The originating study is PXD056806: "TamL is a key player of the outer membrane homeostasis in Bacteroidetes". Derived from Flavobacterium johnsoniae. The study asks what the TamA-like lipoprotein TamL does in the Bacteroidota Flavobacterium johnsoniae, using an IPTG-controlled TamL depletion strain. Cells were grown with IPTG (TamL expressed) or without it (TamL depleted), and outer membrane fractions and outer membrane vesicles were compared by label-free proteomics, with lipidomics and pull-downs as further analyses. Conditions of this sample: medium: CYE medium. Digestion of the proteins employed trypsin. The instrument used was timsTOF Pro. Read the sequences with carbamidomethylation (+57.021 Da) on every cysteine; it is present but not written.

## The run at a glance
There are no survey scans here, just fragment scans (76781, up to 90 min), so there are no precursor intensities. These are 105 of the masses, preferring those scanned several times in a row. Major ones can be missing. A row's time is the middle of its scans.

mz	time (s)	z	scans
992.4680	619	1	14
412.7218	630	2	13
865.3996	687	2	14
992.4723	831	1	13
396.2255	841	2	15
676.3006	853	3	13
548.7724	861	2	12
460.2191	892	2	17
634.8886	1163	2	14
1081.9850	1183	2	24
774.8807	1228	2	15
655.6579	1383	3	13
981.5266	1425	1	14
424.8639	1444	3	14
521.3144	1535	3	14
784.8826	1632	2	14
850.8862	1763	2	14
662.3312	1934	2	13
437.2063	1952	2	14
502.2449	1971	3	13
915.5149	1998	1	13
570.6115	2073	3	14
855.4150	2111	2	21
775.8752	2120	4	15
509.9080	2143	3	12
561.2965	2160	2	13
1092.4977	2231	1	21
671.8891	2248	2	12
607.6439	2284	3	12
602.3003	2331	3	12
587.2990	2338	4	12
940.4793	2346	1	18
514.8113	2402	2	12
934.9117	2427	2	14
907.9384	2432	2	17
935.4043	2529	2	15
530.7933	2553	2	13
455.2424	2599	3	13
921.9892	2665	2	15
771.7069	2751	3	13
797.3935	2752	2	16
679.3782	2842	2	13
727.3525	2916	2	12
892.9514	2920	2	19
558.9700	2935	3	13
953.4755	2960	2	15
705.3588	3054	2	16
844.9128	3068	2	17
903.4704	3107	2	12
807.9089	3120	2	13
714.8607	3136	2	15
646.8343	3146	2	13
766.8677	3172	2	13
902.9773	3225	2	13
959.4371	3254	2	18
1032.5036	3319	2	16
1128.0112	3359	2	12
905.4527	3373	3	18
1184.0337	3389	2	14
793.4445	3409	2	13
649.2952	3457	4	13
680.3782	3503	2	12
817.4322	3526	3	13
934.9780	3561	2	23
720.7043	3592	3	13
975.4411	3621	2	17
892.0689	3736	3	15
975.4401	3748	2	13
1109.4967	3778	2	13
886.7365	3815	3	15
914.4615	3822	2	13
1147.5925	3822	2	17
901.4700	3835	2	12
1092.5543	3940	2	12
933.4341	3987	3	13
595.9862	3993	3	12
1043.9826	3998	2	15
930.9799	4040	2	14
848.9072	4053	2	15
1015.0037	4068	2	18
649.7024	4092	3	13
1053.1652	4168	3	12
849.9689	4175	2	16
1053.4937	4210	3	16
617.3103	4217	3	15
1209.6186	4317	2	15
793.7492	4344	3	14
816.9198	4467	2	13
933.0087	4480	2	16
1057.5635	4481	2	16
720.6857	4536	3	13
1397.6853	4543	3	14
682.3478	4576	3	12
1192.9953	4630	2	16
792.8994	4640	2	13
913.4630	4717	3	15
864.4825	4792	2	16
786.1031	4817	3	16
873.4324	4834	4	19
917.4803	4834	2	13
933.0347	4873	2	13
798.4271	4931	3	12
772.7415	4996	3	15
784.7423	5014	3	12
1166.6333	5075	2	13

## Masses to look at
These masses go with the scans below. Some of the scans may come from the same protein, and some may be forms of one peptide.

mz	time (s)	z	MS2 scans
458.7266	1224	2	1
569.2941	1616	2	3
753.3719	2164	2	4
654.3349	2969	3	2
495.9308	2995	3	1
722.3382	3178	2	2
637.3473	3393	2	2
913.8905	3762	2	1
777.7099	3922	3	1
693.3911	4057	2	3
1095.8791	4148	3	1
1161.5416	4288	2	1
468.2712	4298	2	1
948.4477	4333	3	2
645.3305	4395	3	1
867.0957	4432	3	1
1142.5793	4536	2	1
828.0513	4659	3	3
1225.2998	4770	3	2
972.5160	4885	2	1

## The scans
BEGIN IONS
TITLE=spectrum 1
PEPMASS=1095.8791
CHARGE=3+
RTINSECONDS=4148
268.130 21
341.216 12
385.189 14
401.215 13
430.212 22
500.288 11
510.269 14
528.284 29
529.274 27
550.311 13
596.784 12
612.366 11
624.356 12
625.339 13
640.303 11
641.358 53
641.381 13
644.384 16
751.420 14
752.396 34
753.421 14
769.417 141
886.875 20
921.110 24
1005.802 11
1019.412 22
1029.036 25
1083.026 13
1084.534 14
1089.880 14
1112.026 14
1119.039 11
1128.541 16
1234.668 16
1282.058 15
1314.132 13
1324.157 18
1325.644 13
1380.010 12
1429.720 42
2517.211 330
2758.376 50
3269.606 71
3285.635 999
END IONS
Peaks accounted for: int(VLQ) 341.22, b6-H2O 510.27, b6 528.28, b7 641.36, b8-H2O 751.42, b8-NH3 752.40, b8 769.42, prec-H2O+++ 1089.88, y25-H2O++ 1314.13, y24 2517.21, y26 2758.38, prec 3285.64
Possible sequences:
* SANGVVLQPNAAPGDIIYVNTNGDDKIDATDK: low, 60%
* other: low, 40%
Source protein: SusC-like TonB-dependent receptor (Fjoh_0782, A5FLW0), if the peptide is right

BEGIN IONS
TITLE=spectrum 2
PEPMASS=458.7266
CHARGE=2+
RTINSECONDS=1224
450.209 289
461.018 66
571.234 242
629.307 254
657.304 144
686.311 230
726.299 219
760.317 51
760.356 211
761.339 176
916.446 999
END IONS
Peaks accounted for: prec-NH3++ 450.21, y5 629.31, y6 760.36, prec 916.45
Possible sequences:
* RMSYFGR: high, 90%
Source protein: SusC-like TonB-dependent receptor (Fjoh_0782, A5FLW0)

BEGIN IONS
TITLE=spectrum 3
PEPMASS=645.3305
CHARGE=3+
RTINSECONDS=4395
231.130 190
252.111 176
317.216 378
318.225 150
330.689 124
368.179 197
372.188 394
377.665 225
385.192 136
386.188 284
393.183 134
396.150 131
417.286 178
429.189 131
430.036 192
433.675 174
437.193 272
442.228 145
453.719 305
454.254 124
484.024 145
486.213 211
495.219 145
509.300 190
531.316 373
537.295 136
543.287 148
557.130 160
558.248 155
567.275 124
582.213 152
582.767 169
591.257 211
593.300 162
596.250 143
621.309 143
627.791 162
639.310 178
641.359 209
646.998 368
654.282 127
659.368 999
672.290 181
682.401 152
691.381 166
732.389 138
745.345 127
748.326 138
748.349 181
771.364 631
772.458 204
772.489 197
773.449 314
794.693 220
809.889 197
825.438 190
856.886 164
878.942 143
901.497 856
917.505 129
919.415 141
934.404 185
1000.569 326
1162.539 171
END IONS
Peaks accounted for: y3 317.22, b6-NH3++ 377.67, b6++ 386.19, int(QDVV) 442.23, int(AYHN) 486.21, y5 531.32, b4 558.25, y6-H2O 641.36, b5-H2O 654.28, y6 659.37, b5 672.29, b6 771.36, y7 772.46, y8 901.50, b7 934.40, y9 1000.57, b9 1162.54
Possible sequences:
* WAYHNVYVELQDVVAK: very high, 99%
Source protein: Beta-lactamase (Fjoh_4979, A5F9Y7)

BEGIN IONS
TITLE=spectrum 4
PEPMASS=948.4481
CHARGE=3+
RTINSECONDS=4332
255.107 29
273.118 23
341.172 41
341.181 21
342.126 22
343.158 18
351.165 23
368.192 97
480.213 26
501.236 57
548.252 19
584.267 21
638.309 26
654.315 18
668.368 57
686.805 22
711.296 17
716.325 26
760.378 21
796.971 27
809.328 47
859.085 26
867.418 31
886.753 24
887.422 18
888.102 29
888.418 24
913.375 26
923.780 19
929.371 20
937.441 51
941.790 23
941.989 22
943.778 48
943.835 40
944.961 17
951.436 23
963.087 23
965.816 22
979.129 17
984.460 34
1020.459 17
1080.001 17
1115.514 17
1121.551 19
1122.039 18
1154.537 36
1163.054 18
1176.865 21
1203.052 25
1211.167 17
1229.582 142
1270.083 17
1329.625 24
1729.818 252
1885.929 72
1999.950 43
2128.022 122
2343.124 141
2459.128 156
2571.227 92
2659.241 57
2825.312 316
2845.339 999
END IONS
Peaks accounted for: b3-H2O 255.11, b3 273.12, b4-H2O 368.19, b5 501.24, b6-H2O 584.27, y10++ 638.31, y5 668.37, b7 716.33, y23+++ 886.75, y19++ 1121.55, y20-H2O++ 1163.05, b22++ 1203.05, y21++ 1229.58, y23++ 1329.63, y14 1729.82, y16 1885.93, y17 1999.95, y18 2128.02, y20 2343.12, y22 2571.23
Possible sequences:
* GQSIDTNQNGVPDELESYLDKTYEK: very high, 99%
Source protein: OmpA-OmpF porin, OOP family (SAMN05444388_104169, A0A1M6V170)

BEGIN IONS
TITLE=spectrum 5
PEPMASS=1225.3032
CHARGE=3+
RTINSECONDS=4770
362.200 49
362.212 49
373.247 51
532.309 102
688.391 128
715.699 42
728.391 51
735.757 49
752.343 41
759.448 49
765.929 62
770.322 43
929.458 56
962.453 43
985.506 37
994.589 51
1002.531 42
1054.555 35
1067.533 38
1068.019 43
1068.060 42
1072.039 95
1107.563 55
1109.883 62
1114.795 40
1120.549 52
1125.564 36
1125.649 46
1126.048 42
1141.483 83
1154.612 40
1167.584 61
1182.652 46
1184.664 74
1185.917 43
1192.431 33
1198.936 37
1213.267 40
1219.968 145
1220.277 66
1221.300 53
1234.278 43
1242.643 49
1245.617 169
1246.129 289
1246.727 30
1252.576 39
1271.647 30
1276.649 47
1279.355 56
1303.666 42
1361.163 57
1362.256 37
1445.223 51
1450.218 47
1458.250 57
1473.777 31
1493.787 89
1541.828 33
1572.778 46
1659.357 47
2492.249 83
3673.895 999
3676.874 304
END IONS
Peaks accounted for: y3 362.20, y5 532.31, y7 688.39, b7 728.39, y8 759.45, b19++ 985.51, y19++ 1002.53, y21-NH3++ 1072.04, y12 1184.66, b23++ 1245.62, b23++ iso1 1246.13, b12 1271.65, b27++ 1458.25, y28++ 1473.78, y29-NH3++ 1493.79, y15 1541.83, prec 3673.90
Possible sequences:
* VDLIETGLIDSDKDGVADLYDLEPNTIAGVAVNTK: high, 90%
Source protein: OmpA-OmpF porin, OOP family (SAMN05444388_104169, A0A1M6V170)

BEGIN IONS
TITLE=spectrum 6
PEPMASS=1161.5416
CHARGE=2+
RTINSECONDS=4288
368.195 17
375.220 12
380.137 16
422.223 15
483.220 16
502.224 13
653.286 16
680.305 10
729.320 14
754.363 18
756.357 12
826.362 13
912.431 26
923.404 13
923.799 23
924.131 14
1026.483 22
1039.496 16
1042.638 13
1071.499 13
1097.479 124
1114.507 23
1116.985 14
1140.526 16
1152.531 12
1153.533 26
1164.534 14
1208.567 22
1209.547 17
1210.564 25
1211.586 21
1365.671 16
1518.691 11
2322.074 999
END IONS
Peaks accounted for: b4-H2O 368.20, y3 375.22, b5-H2O 483.22, y6 754.36, b8-H2O 826.36, b11-NH3 1097.48, b11 1114.51, prec-H2O++ 1152.53, y10 1208.57, b12 1211.59, prec 2322.07
Possible sequences:
* GQSIDTNQNGVPDELESYLDK: low, 60%
* other: low, 40%
Source protein: OmpA-OmpF porin, OOP family (SAMN05444388_104169, A0A1M6V170), if the peptide is right

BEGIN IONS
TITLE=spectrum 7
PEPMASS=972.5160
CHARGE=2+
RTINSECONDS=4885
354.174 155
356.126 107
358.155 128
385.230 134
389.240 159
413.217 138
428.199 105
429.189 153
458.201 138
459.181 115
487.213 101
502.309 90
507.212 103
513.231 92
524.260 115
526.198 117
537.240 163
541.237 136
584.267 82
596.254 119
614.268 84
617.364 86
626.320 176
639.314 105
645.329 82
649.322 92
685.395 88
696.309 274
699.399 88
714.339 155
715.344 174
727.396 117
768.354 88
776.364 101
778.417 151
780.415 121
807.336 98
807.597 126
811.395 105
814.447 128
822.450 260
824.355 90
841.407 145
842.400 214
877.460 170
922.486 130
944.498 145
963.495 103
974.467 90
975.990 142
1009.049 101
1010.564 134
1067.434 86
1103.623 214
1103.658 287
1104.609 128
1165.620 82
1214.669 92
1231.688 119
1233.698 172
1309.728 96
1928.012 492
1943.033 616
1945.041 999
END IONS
Peaks accounted for: y3 389.24, int(QNAV) 413.22, b3 429.19, b4-NH3 526.20, b5-H2O 596.25, b5 614.27, b6-NH3 696.31, y6 780.42, y14++ 822.45, b7-NH3 824.36, b7 841.41, prec-H2O++ 963.50, y9 1103.62, y10-NH3 1214.67, y10 1231.69
Possible sequences:
* WNQNAVQPLLDYLELK: high, 90%
Source protein: Beta-lactamase (Fjoh_4979, A5F9Y7)

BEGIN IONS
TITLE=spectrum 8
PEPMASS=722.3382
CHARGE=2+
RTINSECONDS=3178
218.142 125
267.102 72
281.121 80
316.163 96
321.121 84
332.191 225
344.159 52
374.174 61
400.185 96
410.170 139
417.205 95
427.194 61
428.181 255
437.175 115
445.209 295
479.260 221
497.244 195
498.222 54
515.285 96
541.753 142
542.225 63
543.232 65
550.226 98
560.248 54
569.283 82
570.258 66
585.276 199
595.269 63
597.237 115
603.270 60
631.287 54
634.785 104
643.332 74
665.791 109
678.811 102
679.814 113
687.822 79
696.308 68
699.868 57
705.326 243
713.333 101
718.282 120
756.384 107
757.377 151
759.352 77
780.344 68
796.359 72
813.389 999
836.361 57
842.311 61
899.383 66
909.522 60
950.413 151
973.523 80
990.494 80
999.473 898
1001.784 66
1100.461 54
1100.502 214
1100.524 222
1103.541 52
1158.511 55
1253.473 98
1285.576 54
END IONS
Peaks accounted for: a4 316.16, y3 332.19, b4 344.16, b5-H2O 427.19, b5-NH3 428.18, b5 445.21, y4 479.26, y9-H2O++ 541.75, b6 631.29, y11-NH3++ 634.79, prec-H2O++ 713.33, y7-NH3 796.36, y7 813.39, y8 999.47, y9 1100.52, y11 1285.58
Possible sequences:
* ASGQTWGNYFNAK: very high, 99%
Source protein: Beta-lactamase (Fjoh_4979, A5F9Y7)

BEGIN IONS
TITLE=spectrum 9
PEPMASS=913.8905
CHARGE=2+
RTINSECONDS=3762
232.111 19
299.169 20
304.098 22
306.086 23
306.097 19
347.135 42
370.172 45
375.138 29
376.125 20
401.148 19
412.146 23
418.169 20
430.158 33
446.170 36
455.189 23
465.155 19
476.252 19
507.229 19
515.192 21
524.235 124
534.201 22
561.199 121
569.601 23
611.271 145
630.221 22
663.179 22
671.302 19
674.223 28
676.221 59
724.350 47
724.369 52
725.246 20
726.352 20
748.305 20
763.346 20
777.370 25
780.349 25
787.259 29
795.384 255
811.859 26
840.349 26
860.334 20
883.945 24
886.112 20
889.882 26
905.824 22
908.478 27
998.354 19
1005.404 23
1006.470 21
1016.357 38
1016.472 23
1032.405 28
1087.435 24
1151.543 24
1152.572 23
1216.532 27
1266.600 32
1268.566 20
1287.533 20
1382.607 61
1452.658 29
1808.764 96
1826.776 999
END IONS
Peaks accounted for: b3 304.10, b4 375.14, b5 446.17, y4 524.24, b6 561.20, y5 611.27, b7 676.22, y6 724.35, y7-H2O 777.37, b8-H2O 787.26, y7 795.38, y8 908.48, b10 1032.41, y10 1151.54, b12 1216.53, y11 1266.60, y13 1452.66, prec 1826.78
Possible sequences:
* MGDAADDENLALSDFDK: very high, 99%
Source protein: Beta-lactamase (Fjoh_4979, A5F9Y7)

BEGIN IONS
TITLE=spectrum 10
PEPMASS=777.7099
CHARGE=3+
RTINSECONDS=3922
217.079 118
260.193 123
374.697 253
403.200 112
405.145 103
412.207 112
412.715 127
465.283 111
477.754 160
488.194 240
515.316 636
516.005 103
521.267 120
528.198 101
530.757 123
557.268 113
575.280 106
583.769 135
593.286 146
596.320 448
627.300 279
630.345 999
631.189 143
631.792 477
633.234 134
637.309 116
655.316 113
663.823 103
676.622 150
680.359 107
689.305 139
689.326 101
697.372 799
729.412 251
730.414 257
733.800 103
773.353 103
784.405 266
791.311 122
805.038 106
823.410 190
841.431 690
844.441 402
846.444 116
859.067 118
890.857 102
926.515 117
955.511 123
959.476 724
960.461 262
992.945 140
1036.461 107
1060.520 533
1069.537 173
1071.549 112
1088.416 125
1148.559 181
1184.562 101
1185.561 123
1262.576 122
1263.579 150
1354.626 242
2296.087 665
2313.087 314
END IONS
Peaks accounted for: y2 260.19, b8-H2O++ 412.21, b4 465.28, b9++ 477.75, y5 515.32, y10++ 530.76, b5 596.32, b12-H2O++ 627.30, y6 630.35, y12++ 631.79, y13++ 689.31, b6 697.37, y7 729.41, b7 784.41, b8-H2O 823.41, b8 841.43, y8 844.44, y9 959.48, b19++ 992.95, b20++ 1036.46, y10 1060.52, b10 1069.54, b11 1184.56, b11 iso1 1185.56, y12 1262.58, y12 iso1 1263.58, b13-H2O 1354.63
Possible sequences:
* HLLTMTSGLDDSTDDVDPASLK: very high, 99%
Source protein: Beta-lactamase (Fjoh_4979, A5F9Y7)

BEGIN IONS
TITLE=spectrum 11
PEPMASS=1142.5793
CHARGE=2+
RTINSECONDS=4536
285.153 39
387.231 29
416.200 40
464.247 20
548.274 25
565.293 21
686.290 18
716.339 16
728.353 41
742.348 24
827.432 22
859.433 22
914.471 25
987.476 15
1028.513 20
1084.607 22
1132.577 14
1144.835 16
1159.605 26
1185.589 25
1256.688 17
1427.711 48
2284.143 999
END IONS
Peaks accounted for: b4 416.20, y4 464.25, y5-NH3 548.27, y5 565.29, y6 728.35, b7-H2O 742.35, y7 827.43, b8 859.43, y8 914.47, b9 987.48, y9 1028.51, prec 2284.14
Possible sequences:
* IGMNGTWVQLGVNSVYTSTTR: high, 90%
Source protein: Beta-lactamase (Fjoh_4979, A5F9Y7)

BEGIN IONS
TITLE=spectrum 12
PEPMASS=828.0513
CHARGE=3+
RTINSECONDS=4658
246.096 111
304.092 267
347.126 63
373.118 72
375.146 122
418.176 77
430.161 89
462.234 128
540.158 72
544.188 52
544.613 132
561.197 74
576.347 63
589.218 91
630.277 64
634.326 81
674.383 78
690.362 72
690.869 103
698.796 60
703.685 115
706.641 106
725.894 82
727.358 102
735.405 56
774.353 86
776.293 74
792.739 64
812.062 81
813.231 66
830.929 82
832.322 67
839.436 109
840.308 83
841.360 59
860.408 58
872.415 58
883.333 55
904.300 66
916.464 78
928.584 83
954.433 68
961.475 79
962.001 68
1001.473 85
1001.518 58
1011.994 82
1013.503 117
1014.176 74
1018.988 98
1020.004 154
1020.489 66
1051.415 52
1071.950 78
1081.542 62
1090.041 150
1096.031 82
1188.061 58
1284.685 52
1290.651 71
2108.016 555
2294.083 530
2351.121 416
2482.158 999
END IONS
Against scan 9, this peptide measures about 655.37 Da heavier. Shared peaks include that scan's b3 and b6. Moved by the same mass: scan 9's y13 to 2108.02 (y18 here).
Peaks accounted for: b3 304.09, y3 462.23, b6 561.20, y5 674.38, y11++ 690.36, y11++ iso1 690.87, y12++ 725.89, y14-NH3++ 830.93, y14++ 839.44, b18++ 954.43, y16++ 961.48, y17++ 1018.99, y19++ 1090.04, y18 2108.02, y20 2294.08, y21 2351.12
Possible sequences:
* MGDAADDENLALSDFDKVLWEK: very high, 99%
Source protein: Beta-lactamase (Fjoh_4979, A5F9Y7)

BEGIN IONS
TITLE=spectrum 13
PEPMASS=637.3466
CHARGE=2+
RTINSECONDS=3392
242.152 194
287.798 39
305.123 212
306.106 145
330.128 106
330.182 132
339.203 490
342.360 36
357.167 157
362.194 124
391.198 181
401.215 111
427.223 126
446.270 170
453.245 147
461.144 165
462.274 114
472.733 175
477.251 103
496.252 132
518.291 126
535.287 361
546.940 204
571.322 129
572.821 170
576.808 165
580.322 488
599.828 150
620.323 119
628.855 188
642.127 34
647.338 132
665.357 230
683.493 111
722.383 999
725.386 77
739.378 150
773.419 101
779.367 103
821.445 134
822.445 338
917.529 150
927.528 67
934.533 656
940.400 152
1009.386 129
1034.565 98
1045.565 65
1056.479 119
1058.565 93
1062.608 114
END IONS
Peaks accounted for: y3-H2O 330.18, int(PQI) 339.20, b4 453.25, y5 518.29, b5-NH3 535.29, y11-H2O++ 571.32, y11++ 580.32, y6-H2O 647.34, y6 665.36, y7 722.38, b7-NH3 739.38, y8 821.45, y9 934.53, y10-NH3 1045.57, y10 1062.61
Possible sequences:
* NPQIVGFGISNK: very high, 99%
Source protein: Tryptophan synthase alpha chain (trpA, A5FA76)

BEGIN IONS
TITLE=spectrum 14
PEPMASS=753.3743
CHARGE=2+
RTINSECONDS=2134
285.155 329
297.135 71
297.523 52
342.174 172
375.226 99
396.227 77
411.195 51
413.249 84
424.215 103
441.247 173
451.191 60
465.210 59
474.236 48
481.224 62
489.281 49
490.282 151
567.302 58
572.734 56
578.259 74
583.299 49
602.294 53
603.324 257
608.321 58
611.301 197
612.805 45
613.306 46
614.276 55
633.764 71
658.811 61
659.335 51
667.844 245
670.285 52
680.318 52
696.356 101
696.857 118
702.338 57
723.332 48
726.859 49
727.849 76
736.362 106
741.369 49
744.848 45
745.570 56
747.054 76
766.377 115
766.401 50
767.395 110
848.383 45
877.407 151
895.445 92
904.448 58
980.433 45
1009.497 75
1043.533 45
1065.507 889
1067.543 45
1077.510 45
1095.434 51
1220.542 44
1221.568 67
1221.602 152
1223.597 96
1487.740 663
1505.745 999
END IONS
Peaks accounted for: b3 285.16, b4 342.17, a5 413.25, b5-NH3 424.22, b5 441.25, y4 489.28, y11-H2O++ 602.29, y5 603.32, y11++ 611.30, y12-NH3++ 659.34, y12++ 667.84, y13++ 696.36, y13++ iso1 696.86, b8-NH3 723.33, y6 766.38, y7-NH3 877.41, y9 1065.51, y11 1221.60, prec 1505.75
Possible sequences:
* NGIGVGNQYNNSLR: very high, 99%
Source protein: SusC-like TonB-dependent receptor (Fjoh_0782, A5FLW0)

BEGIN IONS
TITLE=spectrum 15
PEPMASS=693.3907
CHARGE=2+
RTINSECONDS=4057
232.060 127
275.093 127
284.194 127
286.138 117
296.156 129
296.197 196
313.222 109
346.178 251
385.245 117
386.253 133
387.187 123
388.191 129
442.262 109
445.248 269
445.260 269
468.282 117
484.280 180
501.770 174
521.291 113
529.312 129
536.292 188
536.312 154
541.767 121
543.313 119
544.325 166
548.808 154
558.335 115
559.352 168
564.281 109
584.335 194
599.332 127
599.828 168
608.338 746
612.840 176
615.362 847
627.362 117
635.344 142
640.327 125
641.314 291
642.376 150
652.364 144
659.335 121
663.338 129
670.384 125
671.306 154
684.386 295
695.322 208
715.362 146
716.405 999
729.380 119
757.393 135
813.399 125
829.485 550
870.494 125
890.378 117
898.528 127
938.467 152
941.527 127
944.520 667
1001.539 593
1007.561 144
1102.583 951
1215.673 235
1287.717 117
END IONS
Peaks accounted for: b3 284.19, int(GDL) 286.14, y3 346.18, b4 385.25, int(LTGD) 387.19, b5 442.26, y4 445.25, y5 558.34, y12-H2O++ 599.33, y12-NH3++ 599.83, y12++ 608.34, y6 615.36, y13-NH3++ 635.34, b7-H2O 652.36, b7 670.38, prec-H2O++ 684.39, y7 716.41, y8 829.49, b10 941.53, y9 944.52, y10 1001.54, y11 1102.58, y12 1215.67
Possible sequences:
* VALTGDLTGIVNGR: very high, 99%
Source protein: OmpA-OmpF porin, OOP family (SAMN05444388_104169, A0A1M6V170)

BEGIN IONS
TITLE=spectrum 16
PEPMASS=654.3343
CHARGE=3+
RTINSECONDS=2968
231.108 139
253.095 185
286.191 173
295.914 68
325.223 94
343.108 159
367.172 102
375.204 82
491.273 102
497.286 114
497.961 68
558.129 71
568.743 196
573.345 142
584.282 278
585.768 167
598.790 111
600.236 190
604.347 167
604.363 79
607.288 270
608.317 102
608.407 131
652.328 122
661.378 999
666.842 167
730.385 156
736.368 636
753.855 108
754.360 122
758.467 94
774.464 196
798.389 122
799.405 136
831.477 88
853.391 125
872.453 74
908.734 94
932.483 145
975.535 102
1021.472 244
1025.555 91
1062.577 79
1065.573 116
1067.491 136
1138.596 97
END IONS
Peaks accounted for: int(HTQ) 367.17, y4 491.27, b11-NH3++ 585.77, y5 604.35, b5 608.32, y6 661.38, b6 736.37, y7 774.46, y8 831.48, y10 975.54, y11 1062.58
Possible sequences:
* LHTQQQYSGSGIGLALCK: very high, 99%
Source protein: histidine kinase (SAMN05444388_11631, A0A1M5V7K2)

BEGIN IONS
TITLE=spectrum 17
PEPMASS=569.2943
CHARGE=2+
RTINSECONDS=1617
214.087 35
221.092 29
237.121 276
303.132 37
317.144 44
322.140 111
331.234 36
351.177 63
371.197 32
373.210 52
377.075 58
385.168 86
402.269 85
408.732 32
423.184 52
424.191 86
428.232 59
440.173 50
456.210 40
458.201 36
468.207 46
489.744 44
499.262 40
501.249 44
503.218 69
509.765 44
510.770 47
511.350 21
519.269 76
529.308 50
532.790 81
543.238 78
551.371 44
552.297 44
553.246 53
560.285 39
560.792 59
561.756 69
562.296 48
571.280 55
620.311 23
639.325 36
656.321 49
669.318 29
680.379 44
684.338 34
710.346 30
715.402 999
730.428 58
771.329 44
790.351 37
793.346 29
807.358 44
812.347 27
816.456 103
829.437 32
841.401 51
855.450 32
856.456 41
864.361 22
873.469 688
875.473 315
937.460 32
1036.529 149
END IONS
Peaks accounted for: int(YG) 221.09, a2 237.12, b3 322.14, y3 331.23, y4 402.27, y8++ 408.73, b4 423.18, y9-H2O++ 428.23, y10-H2O++ 509.77, prec-H2O++ 560.29, y7 715.40, b8 807.36, y8 816.46, y9-H2O 855.45, y9-NH3 856.46, y9 873.47, y10 1036.53
Possible sequences:
* TYGTPTDAIAK: very high, 99%
Source protein: UDP-N-acetylmuramate--L-alanine ligase (murC, A5FIY4)

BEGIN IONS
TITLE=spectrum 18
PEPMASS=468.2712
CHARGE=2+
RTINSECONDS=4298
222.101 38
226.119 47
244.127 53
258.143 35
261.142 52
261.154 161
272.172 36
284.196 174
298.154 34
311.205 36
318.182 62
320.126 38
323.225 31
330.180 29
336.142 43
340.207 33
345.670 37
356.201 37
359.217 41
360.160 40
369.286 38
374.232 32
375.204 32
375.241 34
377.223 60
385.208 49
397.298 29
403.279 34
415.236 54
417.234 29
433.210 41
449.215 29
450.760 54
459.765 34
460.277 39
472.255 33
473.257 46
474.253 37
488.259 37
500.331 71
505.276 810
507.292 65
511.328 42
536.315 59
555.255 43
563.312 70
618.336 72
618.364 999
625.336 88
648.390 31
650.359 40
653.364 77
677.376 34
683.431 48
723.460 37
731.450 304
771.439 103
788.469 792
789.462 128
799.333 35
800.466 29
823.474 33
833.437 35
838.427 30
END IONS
Peaks accounted for: y2-NH3 244.13, y2 261.15, int(GLL) 284.20, b3 318.18, y3 374.23, int(GLLM) 415.24, prec-NH3++ 459.77, int(LMLN) 472.26, y4-NH3 488.26, y4 505.28, y5 618.36, y6 731.45, y7-NH3 771.44, y7 788.47
Possible sequences:
* FGLLMLNK: very high, 99%
Source protein: Beta-lactamase (Fjoh_4979, A5F9Y7)

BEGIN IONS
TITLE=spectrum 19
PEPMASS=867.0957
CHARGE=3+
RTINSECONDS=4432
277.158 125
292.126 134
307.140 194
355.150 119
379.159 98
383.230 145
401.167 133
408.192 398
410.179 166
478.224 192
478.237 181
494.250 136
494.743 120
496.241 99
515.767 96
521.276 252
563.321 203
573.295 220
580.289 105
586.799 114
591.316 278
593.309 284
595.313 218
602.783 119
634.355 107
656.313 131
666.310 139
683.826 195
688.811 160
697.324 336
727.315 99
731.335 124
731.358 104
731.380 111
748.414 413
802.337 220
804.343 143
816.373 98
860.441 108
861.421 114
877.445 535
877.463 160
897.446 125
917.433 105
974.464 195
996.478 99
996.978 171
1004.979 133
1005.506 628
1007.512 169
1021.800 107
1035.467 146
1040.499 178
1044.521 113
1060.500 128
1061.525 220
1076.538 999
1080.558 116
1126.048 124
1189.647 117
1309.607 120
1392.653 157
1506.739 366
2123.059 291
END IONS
Peaks accounted for: y2 307.14, int(SQY) 379.16, y3 408.19, b4 478.22, y8-H2O++ 494.25, y8-NH3++ 494.74, y4 521.28, a5 563.32, b5-H2O 573.30, y10-NH3++ 586.80, b5 591.32, y10++ 595.31, y5 634.36, b7-H2O 731.38, y6 748.41, prec-NH3+++ 861.42, y7 877.45, y15++ 897.45, y16-NH3++ 917.43, b9-H2O 974.46, y18-NH3++ 996.48, y18-NH3++ iso1 996.98, y18++ 1004.98, y8 1005.51, y19++ 1061.53, y9 1076.54, y10 1189.65, b12 1309.61, b13-H2O 1392.65, y13 1506.74
Possible sequences:
* VSQYLGTGWTSETLAQENLITCK: very high, 99%
Source protein: Beta-lactamase (Fjoh_4979, A5F9Y7)

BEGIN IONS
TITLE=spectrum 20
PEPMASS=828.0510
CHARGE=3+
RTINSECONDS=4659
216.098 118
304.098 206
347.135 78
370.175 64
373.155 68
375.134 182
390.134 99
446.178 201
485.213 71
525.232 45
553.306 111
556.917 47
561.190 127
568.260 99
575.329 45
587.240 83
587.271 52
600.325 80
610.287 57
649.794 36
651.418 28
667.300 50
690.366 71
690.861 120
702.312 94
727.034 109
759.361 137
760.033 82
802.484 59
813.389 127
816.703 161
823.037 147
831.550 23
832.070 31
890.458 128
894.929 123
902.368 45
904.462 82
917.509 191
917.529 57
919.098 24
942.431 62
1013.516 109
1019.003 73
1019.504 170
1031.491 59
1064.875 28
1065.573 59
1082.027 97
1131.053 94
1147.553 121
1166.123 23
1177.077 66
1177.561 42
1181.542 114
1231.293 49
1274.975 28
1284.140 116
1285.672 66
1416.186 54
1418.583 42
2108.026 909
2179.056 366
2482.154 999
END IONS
Same precursor as scan 12 and at about the same time. The peaks in common include that scan's b3, b6, y11++, y17++ and y18.
Peaks accounted for: b3 304.10, b4 375.13, b5 446.18, b6 561.19, y4 575.33, y11++ 690.37, y11++ iso1 690.86, y6 802.48, y7 917.51, y17++ 1019.00, y17++ iso1 1019.50, y20++ 1147.55, b14 1418.58, y18 2108.03, y19 2179.06, prec 2482.15
Possible sequences:
* MGDAADDENLALSDFDKVLWEK: high, 90%
Source protein: Beta-lactamase (Fjoh_4979, A5F9Y7)

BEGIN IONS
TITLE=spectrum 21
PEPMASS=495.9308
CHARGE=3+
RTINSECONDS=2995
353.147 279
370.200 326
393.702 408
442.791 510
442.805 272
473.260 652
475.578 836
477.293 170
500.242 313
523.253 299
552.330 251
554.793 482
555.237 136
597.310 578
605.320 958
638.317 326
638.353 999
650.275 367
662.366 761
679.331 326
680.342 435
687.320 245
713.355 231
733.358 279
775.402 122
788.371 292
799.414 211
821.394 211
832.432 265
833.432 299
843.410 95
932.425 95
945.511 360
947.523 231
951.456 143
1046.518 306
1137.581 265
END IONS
Peaks accounted for: y9+++ 370.20, y8++ 473.26, b4-H2O 523.25, y9++ 554.79, y10++ 605.32, y5 638.35, y6 775.40, y7 832.43, y8 945.51
Possible sequences:
* YLTYLGHSQYLK: very high, 99%
Source protein: Hypothetical lipoprotein, peptidase family M48, Ste24p (Fjoh_2747, A5FGA1)

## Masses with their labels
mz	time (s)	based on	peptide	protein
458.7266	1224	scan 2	RMSYFGR	SusC-like TonB-dependent receptor (A5FLW0)
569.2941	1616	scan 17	TYGTPTDAIAK	murC
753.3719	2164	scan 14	NGIGVGNQYNNSLR	SusC-like TonB-dependent receptor (A5FLW0)
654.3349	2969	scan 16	LHTQQQYSGSGIGLALCK	histidine kinase (A0A1M5V7K2)
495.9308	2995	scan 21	YLTYLGHSQYLK	Hypothetical lipoprotein, peptidase family M48, Ste24p (A5FGA1)
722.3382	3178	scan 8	ASGQTWGNYFNAK	Beta-lactamase (A5F9Y7)
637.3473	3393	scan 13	NPQIVGFGISNK	trpA
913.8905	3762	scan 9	MGDAADDENLALSDFDK	Beta-lactamase (A5F9Y7)
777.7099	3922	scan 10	HLLTMTSGLDDSTDDVDPASLK	Beta-lactamase (A5F9Y7)
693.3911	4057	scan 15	VALTGDLTGIVNGR	OmpA-OmpF porin, OOP family (A0A1M6V170)
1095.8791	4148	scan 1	SANGVVLQPNAAPGDIIYVNTNGDDKIDATDK (uncertain)	SusC-like TonB-dependent receptor (A5FLW0), if the peptide is right
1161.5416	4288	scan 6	GQSIDTNQNGVPDELESYLDK (uncertain)	OmpA-OmpF porin, OOP family (A0A1M6V170), if the peptide is right
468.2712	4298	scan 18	FGLLMLNK	Beta-lactamase (A5F9Y7)
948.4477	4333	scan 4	GQSIDTNQNGVPDELESYLDKTYEK	OmpA-OmpF porin, OOP family (A0A1M6V170)
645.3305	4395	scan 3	WAYHNVYVELQDVVAK	Beta-lactamase (A5F9Y7)
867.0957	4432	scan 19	VSQYLGTGWTSETLAQENLITCK	Beta-lactamase (A5F9Y7)
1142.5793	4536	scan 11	IGMNGTWVQLGVNSVYTSTTR	Beta-lactamase (A5F9Y7)
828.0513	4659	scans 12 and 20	MGDAADDENLALSDFDKVLWEK	Beta-lactamase (A5F9Y7)
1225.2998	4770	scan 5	VDLIETGLIDSDKDGVADLYDLEPNTIAGVAVNTK	OmpA-OmpF porin, OOP family (A0A1M6V170)
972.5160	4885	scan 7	WNQNAVQPLLDYLELK	Beta-lactamase (A5F9Y7)

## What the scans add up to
- Scans 2 and 14: 2 peptides of SusC-like TonB-dependent receptor (Fjoh_0782, A5FLW0). These scans cover residues 381-394 and 578-584 of its 1043 residues. Scan 1 may belong here too.
- Scans 3, 7, 8, 9, 10, 11, 12, 18, 19 and 20: 9 peptides of Beta-lactamase (Fjoh_4979, A5F9Y7). These scans cover residues 54-69, 126-170, 179-207, 212-232, 237-244 and 329-350 of its 356 residues.
- Scans 4, 5 and 15: 3 peptides of OmpA-OmpF porin, OOP family (SAMN05444388_104169, A0A1M6V170). These scans cover residues 170-183 and 237-296 of its 420 residues. Scan 6 may belong here too.